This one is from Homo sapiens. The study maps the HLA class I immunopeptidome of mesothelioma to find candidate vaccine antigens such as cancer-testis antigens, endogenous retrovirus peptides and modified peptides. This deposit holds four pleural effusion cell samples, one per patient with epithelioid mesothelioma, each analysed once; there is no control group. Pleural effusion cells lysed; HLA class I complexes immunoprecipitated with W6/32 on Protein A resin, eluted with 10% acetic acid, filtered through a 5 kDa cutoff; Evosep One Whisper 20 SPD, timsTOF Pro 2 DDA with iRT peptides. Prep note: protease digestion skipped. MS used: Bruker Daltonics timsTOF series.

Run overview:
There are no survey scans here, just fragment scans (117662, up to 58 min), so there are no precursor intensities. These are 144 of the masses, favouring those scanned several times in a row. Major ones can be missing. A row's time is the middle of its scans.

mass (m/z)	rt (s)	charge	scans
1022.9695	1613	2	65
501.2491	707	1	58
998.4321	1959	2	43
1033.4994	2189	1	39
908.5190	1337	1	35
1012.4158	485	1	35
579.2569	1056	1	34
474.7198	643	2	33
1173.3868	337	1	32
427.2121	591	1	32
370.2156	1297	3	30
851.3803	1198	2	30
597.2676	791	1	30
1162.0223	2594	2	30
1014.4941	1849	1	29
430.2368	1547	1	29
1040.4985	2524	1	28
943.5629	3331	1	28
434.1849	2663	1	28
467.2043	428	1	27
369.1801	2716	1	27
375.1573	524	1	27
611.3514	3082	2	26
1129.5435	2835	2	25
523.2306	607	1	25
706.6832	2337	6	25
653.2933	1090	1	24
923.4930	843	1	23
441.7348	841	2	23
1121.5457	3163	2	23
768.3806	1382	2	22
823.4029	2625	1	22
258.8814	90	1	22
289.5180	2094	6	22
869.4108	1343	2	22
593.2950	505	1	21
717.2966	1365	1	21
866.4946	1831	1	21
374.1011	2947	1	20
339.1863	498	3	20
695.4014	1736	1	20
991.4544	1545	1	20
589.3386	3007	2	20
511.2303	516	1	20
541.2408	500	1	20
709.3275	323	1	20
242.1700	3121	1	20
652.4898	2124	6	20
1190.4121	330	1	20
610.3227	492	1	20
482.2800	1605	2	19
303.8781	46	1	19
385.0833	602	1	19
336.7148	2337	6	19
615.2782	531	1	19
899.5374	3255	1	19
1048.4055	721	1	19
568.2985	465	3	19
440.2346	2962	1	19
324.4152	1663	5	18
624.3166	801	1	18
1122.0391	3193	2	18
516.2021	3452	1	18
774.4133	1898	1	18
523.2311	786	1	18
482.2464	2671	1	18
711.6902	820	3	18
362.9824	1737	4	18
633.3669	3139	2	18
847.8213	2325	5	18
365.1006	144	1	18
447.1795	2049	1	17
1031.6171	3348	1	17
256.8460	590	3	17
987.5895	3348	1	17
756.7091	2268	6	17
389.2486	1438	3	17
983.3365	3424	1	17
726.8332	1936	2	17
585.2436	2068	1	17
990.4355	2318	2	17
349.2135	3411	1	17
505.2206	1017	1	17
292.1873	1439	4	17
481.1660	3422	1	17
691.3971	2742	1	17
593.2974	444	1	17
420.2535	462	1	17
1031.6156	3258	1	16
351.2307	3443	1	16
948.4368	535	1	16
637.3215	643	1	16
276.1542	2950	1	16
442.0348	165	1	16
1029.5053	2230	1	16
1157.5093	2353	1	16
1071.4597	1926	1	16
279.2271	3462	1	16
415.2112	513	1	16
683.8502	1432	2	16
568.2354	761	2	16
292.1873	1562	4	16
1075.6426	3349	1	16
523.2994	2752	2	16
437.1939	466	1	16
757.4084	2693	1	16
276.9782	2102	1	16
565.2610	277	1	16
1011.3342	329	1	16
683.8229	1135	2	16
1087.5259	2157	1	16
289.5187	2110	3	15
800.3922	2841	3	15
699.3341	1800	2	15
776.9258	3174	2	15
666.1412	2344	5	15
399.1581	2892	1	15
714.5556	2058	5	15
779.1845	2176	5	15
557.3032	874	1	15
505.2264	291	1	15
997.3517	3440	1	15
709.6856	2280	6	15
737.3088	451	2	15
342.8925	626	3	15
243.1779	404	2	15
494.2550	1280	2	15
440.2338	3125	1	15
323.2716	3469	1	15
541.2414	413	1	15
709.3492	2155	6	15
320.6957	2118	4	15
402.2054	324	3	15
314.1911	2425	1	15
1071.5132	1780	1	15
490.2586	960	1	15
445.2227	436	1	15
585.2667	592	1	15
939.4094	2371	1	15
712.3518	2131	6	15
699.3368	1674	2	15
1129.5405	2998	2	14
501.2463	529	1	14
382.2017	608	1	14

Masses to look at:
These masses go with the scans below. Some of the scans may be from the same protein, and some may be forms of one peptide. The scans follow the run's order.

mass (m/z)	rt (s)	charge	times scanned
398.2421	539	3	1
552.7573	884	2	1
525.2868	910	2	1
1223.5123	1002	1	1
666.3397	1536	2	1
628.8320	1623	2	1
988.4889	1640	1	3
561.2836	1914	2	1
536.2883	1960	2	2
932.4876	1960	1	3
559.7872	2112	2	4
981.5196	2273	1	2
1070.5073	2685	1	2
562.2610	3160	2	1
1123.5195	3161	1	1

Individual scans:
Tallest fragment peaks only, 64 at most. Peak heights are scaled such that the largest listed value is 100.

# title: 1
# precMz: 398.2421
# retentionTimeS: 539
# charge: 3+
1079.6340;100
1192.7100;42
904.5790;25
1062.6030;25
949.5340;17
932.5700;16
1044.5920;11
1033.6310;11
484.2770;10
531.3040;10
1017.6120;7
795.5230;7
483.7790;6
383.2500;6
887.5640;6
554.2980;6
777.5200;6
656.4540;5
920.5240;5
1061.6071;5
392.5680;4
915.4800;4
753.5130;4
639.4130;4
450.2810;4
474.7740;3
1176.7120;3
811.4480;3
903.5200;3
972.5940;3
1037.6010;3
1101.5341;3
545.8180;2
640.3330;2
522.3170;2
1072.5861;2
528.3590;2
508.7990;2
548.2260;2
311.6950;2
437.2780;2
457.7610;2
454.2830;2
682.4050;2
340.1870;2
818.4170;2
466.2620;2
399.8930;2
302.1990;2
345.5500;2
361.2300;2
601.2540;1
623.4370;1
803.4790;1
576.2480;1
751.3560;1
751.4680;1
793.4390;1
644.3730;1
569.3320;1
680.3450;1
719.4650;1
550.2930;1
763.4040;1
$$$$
Peptide: LIRQKRHEL (confident, 99%)
Protein: Protein SCAF11 (SCAF11, Q99590)
Marked peaks:
311.6950	b5-NH3++
392.5680	precursor-NH3+++
474.7740	y7-H2O++
483.7790	y7++
522.3170	b8-H2O++
531.3040	b8++
554.2980	y4
639.4130	b5
682.4050	y5
777.5200	b6-H2O
793.4390	y6-NH3
795.5230	b6
904.5790	a7
932.5700	b7
949.5340	y7-NH3
1033.6310	a8
1044.5920	b8-NH3
1061.6071	b8
1062.6030	y8-NH3
1079.6340	y8
1192.7100	precursor

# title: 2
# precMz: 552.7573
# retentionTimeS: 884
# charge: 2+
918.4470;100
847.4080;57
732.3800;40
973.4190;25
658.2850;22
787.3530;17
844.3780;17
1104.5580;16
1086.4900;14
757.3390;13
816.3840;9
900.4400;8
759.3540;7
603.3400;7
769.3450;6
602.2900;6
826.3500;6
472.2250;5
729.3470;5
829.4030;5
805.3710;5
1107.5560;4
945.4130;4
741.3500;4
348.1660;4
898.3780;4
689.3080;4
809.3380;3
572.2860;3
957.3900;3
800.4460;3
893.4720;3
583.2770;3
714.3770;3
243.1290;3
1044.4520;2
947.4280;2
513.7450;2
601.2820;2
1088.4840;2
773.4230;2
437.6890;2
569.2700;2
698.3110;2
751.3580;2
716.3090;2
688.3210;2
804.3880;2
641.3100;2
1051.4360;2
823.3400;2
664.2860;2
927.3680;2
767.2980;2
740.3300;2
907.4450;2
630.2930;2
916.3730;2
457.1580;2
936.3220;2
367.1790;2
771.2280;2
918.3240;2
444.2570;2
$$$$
Peptide: GEADERVSEL (fairly confident, 95%)
Protein: MORF4 family-associated protein 1-like 1 (MRFAP1L1, Q96HT8)
Marked peaks:
243.1290	y2-H2O
348.1660	y3
603.3400	y5
658.2850	b6
714.3770	y6-H2O
729.3470	a7
732.3800	y6
757.3390	b7
816.3840	a8
826.3500	b8-H2O
829.4030	y7-H2O
844.3780	b8
847.4080	y7
900.4400	y8-H2O
918.4470	y8
945.4130	a9
973.4190	b9

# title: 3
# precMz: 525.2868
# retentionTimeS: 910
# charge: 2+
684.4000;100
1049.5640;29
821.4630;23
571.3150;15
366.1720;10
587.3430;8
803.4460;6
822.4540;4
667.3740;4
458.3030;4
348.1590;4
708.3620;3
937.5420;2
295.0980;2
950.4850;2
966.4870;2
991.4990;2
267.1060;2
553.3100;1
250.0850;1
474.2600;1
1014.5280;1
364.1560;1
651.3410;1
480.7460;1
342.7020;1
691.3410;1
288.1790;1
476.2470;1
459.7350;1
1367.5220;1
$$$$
Peptide: VEHPEVARL (confident, 99%)
Protein: Probable ATP-dependent RNA helicase DDX17 (DDX17, Q92841)
Marked peaks:
267.1060	internal EH
342.7020	y6++
348.1590	b3-H2O
364.1560	internal EHP
366.1720	b3
458.3030	y4
459.7350	b8++
553.3100	internal PEVAR
587.3430	y5
667.3740	y6-NH3
684.4000	y6
691.3410	b6
803.4460	y7-H2O
821.4630	y7
822.4540	y7 iso1
950.4850	y8
1049.5640	precursor

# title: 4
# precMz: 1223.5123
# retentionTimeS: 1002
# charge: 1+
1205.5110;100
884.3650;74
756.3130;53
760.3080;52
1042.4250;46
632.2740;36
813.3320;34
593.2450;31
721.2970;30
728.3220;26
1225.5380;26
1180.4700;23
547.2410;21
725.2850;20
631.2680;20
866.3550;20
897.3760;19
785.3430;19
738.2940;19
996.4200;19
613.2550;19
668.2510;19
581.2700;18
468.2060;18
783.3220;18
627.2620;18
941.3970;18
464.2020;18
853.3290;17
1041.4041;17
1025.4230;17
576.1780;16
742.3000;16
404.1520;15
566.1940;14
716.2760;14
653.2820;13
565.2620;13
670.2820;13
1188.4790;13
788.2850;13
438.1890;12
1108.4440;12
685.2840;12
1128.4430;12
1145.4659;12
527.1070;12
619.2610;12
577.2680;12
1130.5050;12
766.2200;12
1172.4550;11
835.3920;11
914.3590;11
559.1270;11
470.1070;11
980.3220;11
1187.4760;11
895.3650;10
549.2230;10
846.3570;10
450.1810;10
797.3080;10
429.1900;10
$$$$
Peptide: YTAQEYGAGTY (confident, 99%)
Protein: Probable ATP-dependent RNA helicase DDX17 (DDX17, Q92841)
Marked peaks:
450.1810	y5-H2O
464.2020	b4
468.2060	y5
565.2620	a5
593.2450	b5
613.2550	y6-H2O
631.2680	y6
728.3220	a6
738.2940	b6-H2O
742.3000	y7-H2O
756.3130	b6
760.3080	y7
785.3430	a7
813.3320	b7
866.3550	b8-H2O
884.3650	b8
941.3970	b9
1025.4230	b10-NH3
1042.4250	b10
1205.5110	precursor-H2O

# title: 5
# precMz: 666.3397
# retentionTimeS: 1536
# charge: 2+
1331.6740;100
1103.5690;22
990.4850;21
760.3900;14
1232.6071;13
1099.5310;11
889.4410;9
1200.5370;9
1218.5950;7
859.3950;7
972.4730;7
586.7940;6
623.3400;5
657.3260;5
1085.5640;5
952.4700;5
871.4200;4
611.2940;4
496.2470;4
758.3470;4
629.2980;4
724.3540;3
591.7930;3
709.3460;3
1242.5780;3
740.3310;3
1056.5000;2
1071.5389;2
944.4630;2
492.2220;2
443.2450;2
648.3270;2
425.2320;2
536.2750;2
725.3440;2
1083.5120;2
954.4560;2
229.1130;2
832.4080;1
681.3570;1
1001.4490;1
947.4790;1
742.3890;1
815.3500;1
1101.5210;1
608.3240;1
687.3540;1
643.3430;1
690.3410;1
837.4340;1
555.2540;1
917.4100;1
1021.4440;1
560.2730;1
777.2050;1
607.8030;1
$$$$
Peptide: VEITEHKDFTL (confident, 99%)
Protein: Protein SCAF11 (SCAF11, Q99590)
Marked peaks:
229.1130	b2
425.2320	b4-H2O
443.2450	b4
496.2470	internal TEHK
591.7930	b10-H2O++
607.8030	y10-H2O++
623.3400	y5
657.3260	precursor-H2O++
681.3570	a6
709.3460	b6
742.3890	y6-H2O
760.3900	y6
837.4340	b7
871.4200	y7-H2O
889.4410	y7
952.4700	b8
972.4730	y8-H2O
990.4850	y8
1071.5389	a9
1085.5640	y9-H2O
1099.5310	b9
1103.5690	y9
1232.6071	y10
1331.6740	precursor

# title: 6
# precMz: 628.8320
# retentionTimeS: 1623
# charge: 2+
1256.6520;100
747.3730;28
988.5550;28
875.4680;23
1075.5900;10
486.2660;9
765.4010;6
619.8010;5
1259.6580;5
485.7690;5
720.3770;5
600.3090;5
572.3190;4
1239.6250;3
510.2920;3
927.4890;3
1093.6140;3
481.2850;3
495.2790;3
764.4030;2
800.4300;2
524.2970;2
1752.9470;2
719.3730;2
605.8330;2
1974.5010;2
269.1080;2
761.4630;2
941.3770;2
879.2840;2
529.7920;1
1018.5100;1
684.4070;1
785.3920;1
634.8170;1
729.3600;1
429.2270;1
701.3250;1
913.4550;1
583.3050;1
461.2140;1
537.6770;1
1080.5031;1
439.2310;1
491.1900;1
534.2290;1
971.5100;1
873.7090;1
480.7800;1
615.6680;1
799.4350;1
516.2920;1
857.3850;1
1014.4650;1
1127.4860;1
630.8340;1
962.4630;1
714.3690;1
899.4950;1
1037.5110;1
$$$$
Peptide: RSLEGGFKISY (confident, 99%)
Protein: Pogo transposable element with ZNF domain (POGZ, Q7Z3K3)
Marked peaks:
269.1080	y2
429.2270	b8-H2O++
485.7690	b9-H2O++
486.2660	b4
510.2920	y4
529.7920	b10-NH3++
572.3190	a6
600.3090	b6
714.3690	y6
719.3730	a7
729.3600	b7-H2O
747.3730	b7
875.4680	b8
971.5100	b9-NH3
988.5550	b9
1075.5900	b10
1256.6520	precursor

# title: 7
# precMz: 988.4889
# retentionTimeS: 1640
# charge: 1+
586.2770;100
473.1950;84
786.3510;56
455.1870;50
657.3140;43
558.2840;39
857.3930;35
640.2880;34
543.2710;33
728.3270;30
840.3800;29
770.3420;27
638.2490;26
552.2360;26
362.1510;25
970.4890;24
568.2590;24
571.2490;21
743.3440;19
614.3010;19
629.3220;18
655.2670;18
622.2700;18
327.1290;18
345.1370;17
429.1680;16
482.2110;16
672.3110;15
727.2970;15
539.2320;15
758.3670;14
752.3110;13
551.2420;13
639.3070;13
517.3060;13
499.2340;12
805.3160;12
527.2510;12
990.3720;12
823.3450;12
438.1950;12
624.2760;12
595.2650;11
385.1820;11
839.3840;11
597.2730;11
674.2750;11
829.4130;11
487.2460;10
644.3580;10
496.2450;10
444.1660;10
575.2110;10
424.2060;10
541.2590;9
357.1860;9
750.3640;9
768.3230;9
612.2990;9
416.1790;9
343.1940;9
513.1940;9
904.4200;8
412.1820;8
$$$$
Peptide: NETQIAEAL (leaning, 75%); or SQEQLAAEL (doubtful, 20%)
Protein: Protein zyg-11 homolog B (ZYG11B, Q9C0D3), if the peptide is right
Marked peaks, taking the likeliest candidate:
343.1940	internal TQI
345.1370	b3
455.1870	b4-H2O
473.1950	b4
558.2840	a5
586.2770	b5
629.3220	a6
639.3070	b6-H2O
640.2880	b6-NH3
644.3580	y6
657.3140	b6
758.3670	a7
786.3510	b7
839.3840	b8-H2O
857.3930	b8

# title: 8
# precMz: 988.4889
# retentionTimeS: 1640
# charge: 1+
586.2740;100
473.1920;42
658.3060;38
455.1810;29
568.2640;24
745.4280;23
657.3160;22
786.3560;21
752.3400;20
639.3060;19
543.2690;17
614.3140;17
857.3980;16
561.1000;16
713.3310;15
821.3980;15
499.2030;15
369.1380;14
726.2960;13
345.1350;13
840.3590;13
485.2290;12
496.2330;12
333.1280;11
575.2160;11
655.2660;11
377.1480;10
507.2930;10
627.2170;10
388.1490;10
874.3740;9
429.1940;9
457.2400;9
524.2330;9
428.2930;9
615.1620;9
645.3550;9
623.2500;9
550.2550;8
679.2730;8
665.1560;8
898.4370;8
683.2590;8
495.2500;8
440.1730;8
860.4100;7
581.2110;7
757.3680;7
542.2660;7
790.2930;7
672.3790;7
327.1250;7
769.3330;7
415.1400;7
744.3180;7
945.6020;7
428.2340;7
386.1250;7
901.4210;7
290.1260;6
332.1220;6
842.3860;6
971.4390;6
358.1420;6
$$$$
Peptide: NETQIAEAL (confident, 99%)
Protein: Protein zyg-11 homolog B (ZYG11B, Q9C0D3)
Marked peaks:
345.1350	b3
455.1810	b4-H2O
473.1920	b4
568.2640	b5-H2O
586.2740	b5
639.3060	b6-H2O
657.3160	b6
745.4280	y7
769.3330	b7-NH3
786.3560	b7
840.3590	b8-NH3
857.3980	b8
971.4390	precursor-NH3

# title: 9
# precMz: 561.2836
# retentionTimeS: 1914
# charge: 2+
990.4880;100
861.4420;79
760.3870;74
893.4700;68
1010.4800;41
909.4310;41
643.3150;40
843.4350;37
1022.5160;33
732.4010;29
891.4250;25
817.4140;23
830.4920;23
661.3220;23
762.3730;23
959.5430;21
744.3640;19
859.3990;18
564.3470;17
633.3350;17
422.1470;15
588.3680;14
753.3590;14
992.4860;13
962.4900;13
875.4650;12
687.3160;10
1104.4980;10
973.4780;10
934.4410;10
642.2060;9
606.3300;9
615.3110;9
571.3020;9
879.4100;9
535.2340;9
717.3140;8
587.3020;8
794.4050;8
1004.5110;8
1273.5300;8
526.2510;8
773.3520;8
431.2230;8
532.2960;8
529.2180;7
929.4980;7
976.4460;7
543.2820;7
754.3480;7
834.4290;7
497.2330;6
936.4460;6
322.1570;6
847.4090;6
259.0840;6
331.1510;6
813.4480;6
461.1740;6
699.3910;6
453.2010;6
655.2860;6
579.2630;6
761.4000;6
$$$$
Peptide: VEFREVTEL (fairly confident, 90%)
Protein: Transcription initiation factor IIA subunit 2 (GTF2A2, P52657)
Marked peaks:
322.1570	b5-H2O++
431.2230	b7++
532.2960	b4
633.3350	a5
643.3150	b5-H2O
661.3220	b5
732.4010	a6
760.3870	b6
761.4000	b6 iso1
843.4350	b7-H2O
861.4420	b7
875.4650	y7-H2O
893.4700	y7
962.4900	a8
973.4780	b8-NH3
990.4880	b8
1004.5110	y8-H2O
1022.5160	y8
Another precursor seems to contribute: YEEILNTKL/2 at m/z 561.80, with b3 422.1470, b4 535.2340, y5 588.3680, b6 762.3730, y7 830.4920, y8 959.5430

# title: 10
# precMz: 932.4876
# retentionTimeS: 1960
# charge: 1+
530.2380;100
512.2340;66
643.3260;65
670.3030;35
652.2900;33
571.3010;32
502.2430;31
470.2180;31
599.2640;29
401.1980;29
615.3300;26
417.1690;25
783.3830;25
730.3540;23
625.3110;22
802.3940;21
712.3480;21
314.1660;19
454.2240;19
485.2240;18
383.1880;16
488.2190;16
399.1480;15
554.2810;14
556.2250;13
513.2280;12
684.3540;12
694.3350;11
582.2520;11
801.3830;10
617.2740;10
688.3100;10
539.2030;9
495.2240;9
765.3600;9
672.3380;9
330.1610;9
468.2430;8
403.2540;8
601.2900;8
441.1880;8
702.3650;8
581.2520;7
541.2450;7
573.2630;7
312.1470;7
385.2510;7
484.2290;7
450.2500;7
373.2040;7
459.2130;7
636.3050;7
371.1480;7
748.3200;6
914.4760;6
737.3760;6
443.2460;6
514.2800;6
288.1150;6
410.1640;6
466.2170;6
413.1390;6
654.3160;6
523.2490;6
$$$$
Peptide: IEASEISAL (fairly confident, 95%)
Protein: Protein SCAF11 (SCAF11, Q99590)
Marked peaks:
288.1150	internal EAS
312.1470	internal SEI-H2O
314.1660	b3
330.1610	internal SEI
373.2040	a4
383.1880	b4-H2O
401.1980	b4
403.2540	y4
502.2430	a5
512.2340	b5-H2O
514.2800	y5-H2O
530.2380	b5
615.3300	a6
625.3110	b6-H2O
643.3260	b6
672.3380	y7-H2O
702.3650	a7
712.3480	b7-H2O
730.3540	b7
783.3830	b8-H2O
801.3830	b8
914.4760	precursor-H2O

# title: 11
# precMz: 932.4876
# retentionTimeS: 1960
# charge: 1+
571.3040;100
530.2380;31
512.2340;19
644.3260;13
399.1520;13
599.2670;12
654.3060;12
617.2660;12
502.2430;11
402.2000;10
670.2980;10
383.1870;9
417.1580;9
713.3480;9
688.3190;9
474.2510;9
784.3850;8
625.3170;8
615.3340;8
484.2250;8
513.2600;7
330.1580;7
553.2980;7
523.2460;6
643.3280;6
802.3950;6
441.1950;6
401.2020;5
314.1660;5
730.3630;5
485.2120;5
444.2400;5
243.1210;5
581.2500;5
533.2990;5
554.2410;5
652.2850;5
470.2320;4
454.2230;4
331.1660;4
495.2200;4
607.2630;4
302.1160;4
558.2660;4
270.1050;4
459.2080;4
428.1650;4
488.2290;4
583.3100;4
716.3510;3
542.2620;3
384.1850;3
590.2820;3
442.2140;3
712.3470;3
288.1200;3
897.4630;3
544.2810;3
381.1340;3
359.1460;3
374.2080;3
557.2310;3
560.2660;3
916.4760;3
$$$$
Peptide: EASEISALI (leaning, 70%); or IEASEISAL (doubtful, 20%)
Marked peaks, taking the likeliest candidate:
288.1200	b3
330.1580	internal SEI
399.1520	b4-H2O
401.2020	internal ASEI
417.1580	b4
502.2430	a5
512.2340	b5-H2O
530.2380	b5
599.2670	b6-H2O
617.2660	b6
670.2980	b7-H2O
688.3190	b7

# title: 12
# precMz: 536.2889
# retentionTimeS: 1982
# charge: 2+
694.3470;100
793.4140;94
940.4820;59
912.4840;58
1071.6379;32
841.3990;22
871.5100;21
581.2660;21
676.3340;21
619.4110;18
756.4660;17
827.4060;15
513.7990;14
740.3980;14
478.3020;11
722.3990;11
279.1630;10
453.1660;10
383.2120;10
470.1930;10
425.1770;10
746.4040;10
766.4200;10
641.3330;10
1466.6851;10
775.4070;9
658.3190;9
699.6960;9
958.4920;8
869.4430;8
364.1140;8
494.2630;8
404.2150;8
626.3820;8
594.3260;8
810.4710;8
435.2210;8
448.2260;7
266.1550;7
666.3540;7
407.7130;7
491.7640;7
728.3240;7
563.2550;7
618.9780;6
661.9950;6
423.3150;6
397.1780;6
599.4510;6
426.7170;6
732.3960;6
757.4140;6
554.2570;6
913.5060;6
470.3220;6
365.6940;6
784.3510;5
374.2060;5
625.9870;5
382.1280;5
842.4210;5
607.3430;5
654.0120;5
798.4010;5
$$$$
Peptide: AEDHKLVFL (confident, 99%)
Protein: Vacuolar fusion protein MON1 homolog B (MON1B, Q7L1V2)
Marked peaks:
266.1550	internal HK
279.1630	y2
382.1280	internal EDH
425.1770	a4
453.1660	b4
491.7640	y8-H2O++
494.2630	internal DHKL
563.2550	b5-H2O
581.2660	b5
619.4110	y5
666.3540	a6
676.3340	b6-H2O
694.3470	b6
756.4660	y6
775.4070	b7-H2O
793.4140	b7
871.5100	y7
912.4840	a8
940.4820	b8

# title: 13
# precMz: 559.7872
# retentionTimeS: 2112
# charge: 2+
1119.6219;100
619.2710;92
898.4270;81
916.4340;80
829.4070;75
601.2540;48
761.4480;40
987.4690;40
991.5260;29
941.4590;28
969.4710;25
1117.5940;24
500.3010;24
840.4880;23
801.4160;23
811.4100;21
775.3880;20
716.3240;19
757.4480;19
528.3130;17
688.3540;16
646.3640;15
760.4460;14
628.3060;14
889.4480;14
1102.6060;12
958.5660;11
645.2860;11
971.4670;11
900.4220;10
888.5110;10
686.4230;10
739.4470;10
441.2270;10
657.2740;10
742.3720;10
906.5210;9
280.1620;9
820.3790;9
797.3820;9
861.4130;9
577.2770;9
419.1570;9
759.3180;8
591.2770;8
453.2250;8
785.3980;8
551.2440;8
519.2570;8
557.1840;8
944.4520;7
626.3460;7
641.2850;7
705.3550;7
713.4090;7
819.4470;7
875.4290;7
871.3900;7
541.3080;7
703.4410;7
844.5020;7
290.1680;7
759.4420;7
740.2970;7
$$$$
Peptide: KEMETPLSAL (confident, 99%)
Protein: BAG family molecular chaperone regulator 1 (BAG1, Q99933)
Marked peaks:
290.1680	y3
441.2270	internal ETPL
500.3010	y5
591.2770	a5
601.2540	b5-H2O
619.2710	b5
716.3240	b6
801.4160	a7
829.4070	b7
861.4130	y8
898.4270	b8-H2O
916.4340	b8
969.4710	b9-H2O
987.4690	b9

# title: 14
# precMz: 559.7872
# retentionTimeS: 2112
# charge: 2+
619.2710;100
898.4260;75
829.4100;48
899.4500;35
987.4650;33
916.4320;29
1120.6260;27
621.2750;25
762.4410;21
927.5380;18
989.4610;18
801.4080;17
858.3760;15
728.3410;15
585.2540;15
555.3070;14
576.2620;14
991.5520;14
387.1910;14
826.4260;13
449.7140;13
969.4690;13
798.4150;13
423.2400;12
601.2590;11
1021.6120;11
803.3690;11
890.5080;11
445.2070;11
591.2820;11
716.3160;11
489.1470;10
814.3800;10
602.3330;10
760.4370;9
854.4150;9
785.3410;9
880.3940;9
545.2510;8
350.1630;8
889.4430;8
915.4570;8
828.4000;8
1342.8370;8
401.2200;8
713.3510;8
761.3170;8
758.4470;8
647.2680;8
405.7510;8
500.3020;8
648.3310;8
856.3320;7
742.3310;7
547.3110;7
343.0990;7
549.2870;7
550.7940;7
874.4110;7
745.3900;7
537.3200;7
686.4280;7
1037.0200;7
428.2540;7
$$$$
The same precursor as scan 13 and at about the same time. Shared peaks include scan 13's b5, b6, b7, b8, b9 and y5.
Peptide: KEMETPLSAL (confident, 99%)
Protein: BAG family molecular chaperone regulator 1 (BAG1, Q99933)
Marked peaks:
449.7140	b8-H2O++
500.3020	y5
550.7940	precursor-H2O++
591.2820	a5
601.2590	b5-H2O
619.2710	b5
716.3160	b6
801.4080	a7
829.4100	b7
898.4260	b8-H2O
916.4320	b8
969.4690	b9-H2O
987.4650	b9

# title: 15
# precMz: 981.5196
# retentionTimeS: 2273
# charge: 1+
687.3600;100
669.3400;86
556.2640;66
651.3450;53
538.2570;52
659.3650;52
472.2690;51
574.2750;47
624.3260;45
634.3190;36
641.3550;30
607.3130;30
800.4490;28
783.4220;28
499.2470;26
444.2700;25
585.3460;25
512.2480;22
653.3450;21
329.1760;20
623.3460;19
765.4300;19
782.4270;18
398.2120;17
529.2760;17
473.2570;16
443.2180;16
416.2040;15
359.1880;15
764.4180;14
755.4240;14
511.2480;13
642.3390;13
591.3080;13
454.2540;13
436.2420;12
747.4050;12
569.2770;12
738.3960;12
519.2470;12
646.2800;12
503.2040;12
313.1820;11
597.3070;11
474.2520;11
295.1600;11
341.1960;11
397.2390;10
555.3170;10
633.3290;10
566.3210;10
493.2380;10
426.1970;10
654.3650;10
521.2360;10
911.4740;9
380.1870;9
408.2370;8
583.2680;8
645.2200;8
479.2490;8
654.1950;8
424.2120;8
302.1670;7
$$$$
Peptide: NTISTGLLY (confident, 99%)
Protein: Protein SCAF11 (SCAF11, Q99590)
Marked peaks:
295.1600	y2
302.1670	internal TIS
329.1760	b3
359.1880	internal ISTG
398.2120	b4-H2O
408.2370	y3
416.2040	b4
499.2470	b5-H2O
556.2640	b6-H2O
566.3210	y5
574.2750	b6
653.3450	y6
659.3650	a7
669.3400	b7-H2O
687.3600	b7
782.4270	b8-H2O
783.4220	b8-NH3
800.4490	b8

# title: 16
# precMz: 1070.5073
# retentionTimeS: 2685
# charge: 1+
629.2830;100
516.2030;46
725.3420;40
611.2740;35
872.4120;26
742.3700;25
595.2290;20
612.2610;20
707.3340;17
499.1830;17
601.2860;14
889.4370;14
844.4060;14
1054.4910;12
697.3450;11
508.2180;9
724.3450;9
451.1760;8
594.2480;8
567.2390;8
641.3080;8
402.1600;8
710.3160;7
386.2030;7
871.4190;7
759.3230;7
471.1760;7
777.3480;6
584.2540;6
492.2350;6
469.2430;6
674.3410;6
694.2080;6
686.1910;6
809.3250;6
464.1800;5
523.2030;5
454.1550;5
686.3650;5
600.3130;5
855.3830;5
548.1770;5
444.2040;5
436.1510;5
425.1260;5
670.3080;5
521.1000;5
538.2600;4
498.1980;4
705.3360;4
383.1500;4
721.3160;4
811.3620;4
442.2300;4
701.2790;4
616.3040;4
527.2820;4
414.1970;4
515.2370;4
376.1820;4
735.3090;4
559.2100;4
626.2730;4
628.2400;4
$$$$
Peptide: NTDANILFY (confident, 99%)
Protein: Glycosyltransferase 8 domain-containing protein 2 (GLT8D2, Q9H1C3)
Marked peaks:
402.1600	b4
414.1970	internal DANI
442.2300	y3
516.2030	b5
601.2860	a6
611.2740	b6-H2O
612.2610	b6-NH3
629.2830	b6
725.3420	b7-NH3
742.3700	b7
871.4190	b8-H2O
872.4120	b8-NH3
889.4370	b8

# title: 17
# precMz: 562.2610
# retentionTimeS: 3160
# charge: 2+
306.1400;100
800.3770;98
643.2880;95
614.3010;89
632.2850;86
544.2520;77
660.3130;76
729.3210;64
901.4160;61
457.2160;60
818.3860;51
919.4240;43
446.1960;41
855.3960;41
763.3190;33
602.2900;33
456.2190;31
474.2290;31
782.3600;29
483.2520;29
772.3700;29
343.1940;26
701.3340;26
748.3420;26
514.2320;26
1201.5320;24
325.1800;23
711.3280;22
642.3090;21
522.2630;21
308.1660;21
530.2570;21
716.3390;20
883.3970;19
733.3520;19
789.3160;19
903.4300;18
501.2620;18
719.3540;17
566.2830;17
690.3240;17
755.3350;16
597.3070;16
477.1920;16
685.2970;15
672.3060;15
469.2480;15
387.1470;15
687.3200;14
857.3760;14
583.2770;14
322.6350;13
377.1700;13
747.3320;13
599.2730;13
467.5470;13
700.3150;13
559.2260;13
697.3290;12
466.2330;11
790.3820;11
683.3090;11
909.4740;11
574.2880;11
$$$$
Peptide: QTLMWSATW (confident, 99%)
Protein: Probable ATP-dependent RNA helicase DDX17 (DDX17, Q92841) (or a close relative)
Marked peaks:
306.1400	y2
325.1800	b3-H2O
343.1940	b3
377.1700	y3
446.1960	y4-H2O
456.2190	b4-H2O
457.2160	b4-NH3
474.2290	b4
632.2850	y5-H2O
642.3090	b5-H2O
643.2880	b5-NH3
660.3130	b5
719.3540	a6
729.3210	b6-H2O
747.3320	b6
763.3190	y6-H2O
790.3820	a7
800.3770	b7-H2O
818.3860	b7
901.4160	b8-H2O
919.4240	b8

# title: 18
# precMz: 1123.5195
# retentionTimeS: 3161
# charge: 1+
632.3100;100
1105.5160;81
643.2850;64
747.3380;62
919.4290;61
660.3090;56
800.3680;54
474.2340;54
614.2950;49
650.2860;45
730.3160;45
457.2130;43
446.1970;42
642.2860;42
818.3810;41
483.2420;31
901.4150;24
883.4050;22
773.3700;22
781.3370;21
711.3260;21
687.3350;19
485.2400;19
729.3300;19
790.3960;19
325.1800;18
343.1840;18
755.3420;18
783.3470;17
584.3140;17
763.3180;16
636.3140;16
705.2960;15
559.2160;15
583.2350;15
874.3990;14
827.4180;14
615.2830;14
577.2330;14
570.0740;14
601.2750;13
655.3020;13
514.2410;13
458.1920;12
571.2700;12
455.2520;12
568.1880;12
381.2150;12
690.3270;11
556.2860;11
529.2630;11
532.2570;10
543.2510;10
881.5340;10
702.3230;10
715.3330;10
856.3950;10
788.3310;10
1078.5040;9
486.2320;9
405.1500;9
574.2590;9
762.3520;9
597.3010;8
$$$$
The same neutral mass as scan 17, in a different charge state and at about the same time. Recurring here: scan 17's b4, b5, b6, b7 and b8.
Peptide: QTLMWSATW (confident, 99%)
Protein: Probable ATP-dependent RNA helicase DDX17 (DDX17, Q92841) (or a close relative)
Marked peaks:
405.1500	internal MWS
446.1970	y4-H2O
457.2130	b4-NH3
474.2340	b4
532.2570	internal TLMW
632.3100	a5
642.2860	b5-H2O
643.2850	b5-NH3
650.2860	y5
660.3090	b5
729.3300	b6-H2O
730.3160	b6-NH3
747.3380	b6
763.3180	y6-H2O
781.3370	y6
800.3680	b7-H2O
818.3810	b7
901.4150	b8-H2O
919.4290	b8
1105.5160	precursor-H2O

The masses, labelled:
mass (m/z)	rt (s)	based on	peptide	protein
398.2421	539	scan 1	LIRQKRHEL	SCAF11
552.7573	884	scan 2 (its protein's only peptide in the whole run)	GEADERVSEL	MRFAP1L1 (rests on one peptide)
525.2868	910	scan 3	VEHPEVARL	DDX17
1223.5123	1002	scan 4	YTAQEYGAGTY	DDX17
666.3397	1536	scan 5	VEITEHKDFTL	SCAF11
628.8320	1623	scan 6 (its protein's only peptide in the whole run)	RSLEGGFKISY	POGZ (rests on one peptide)
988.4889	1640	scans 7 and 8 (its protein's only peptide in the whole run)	NETQIAEAL	ZYG11B (rests on one peptide)
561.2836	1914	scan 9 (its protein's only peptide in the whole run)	VEFREVTEL	GTF2A2 (rests on one peptide)
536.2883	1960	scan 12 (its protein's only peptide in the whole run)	AEDHKLVFL	MON1B (rests on one peptide)
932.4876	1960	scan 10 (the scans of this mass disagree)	IEASEISAL	SCAF11
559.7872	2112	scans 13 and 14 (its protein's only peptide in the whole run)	KEMETPLSAL	BAG1 (rests on one peptide)
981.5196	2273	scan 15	NTISTGLLY	SCAF11
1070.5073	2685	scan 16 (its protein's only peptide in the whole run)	NTDANILFY	GLT8D2 (rests on one peptide)
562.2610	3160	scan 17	QTLMWSATW	DDX17 (or a close relative)
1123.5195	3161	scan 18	QTLMWSATW	DDX17 (or a close relative)

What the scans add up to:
- Scans 1, 5, 10 and 15: 4 peptides of Protein SCAF11 (SCAF11, Q99590). These scans cover residues 27-35, 215-231 and 590-600 of its 1463 residues.
- Scans 3, 4, 17 and 18: 3 peptides of Probable ATP-dependent RNA helicase DDX17 (DDX17, Q92841). These scans cover residues 136-144, 351-359 and 650-660 of its 729 residues. 1 of the peptides could also come from a close relative.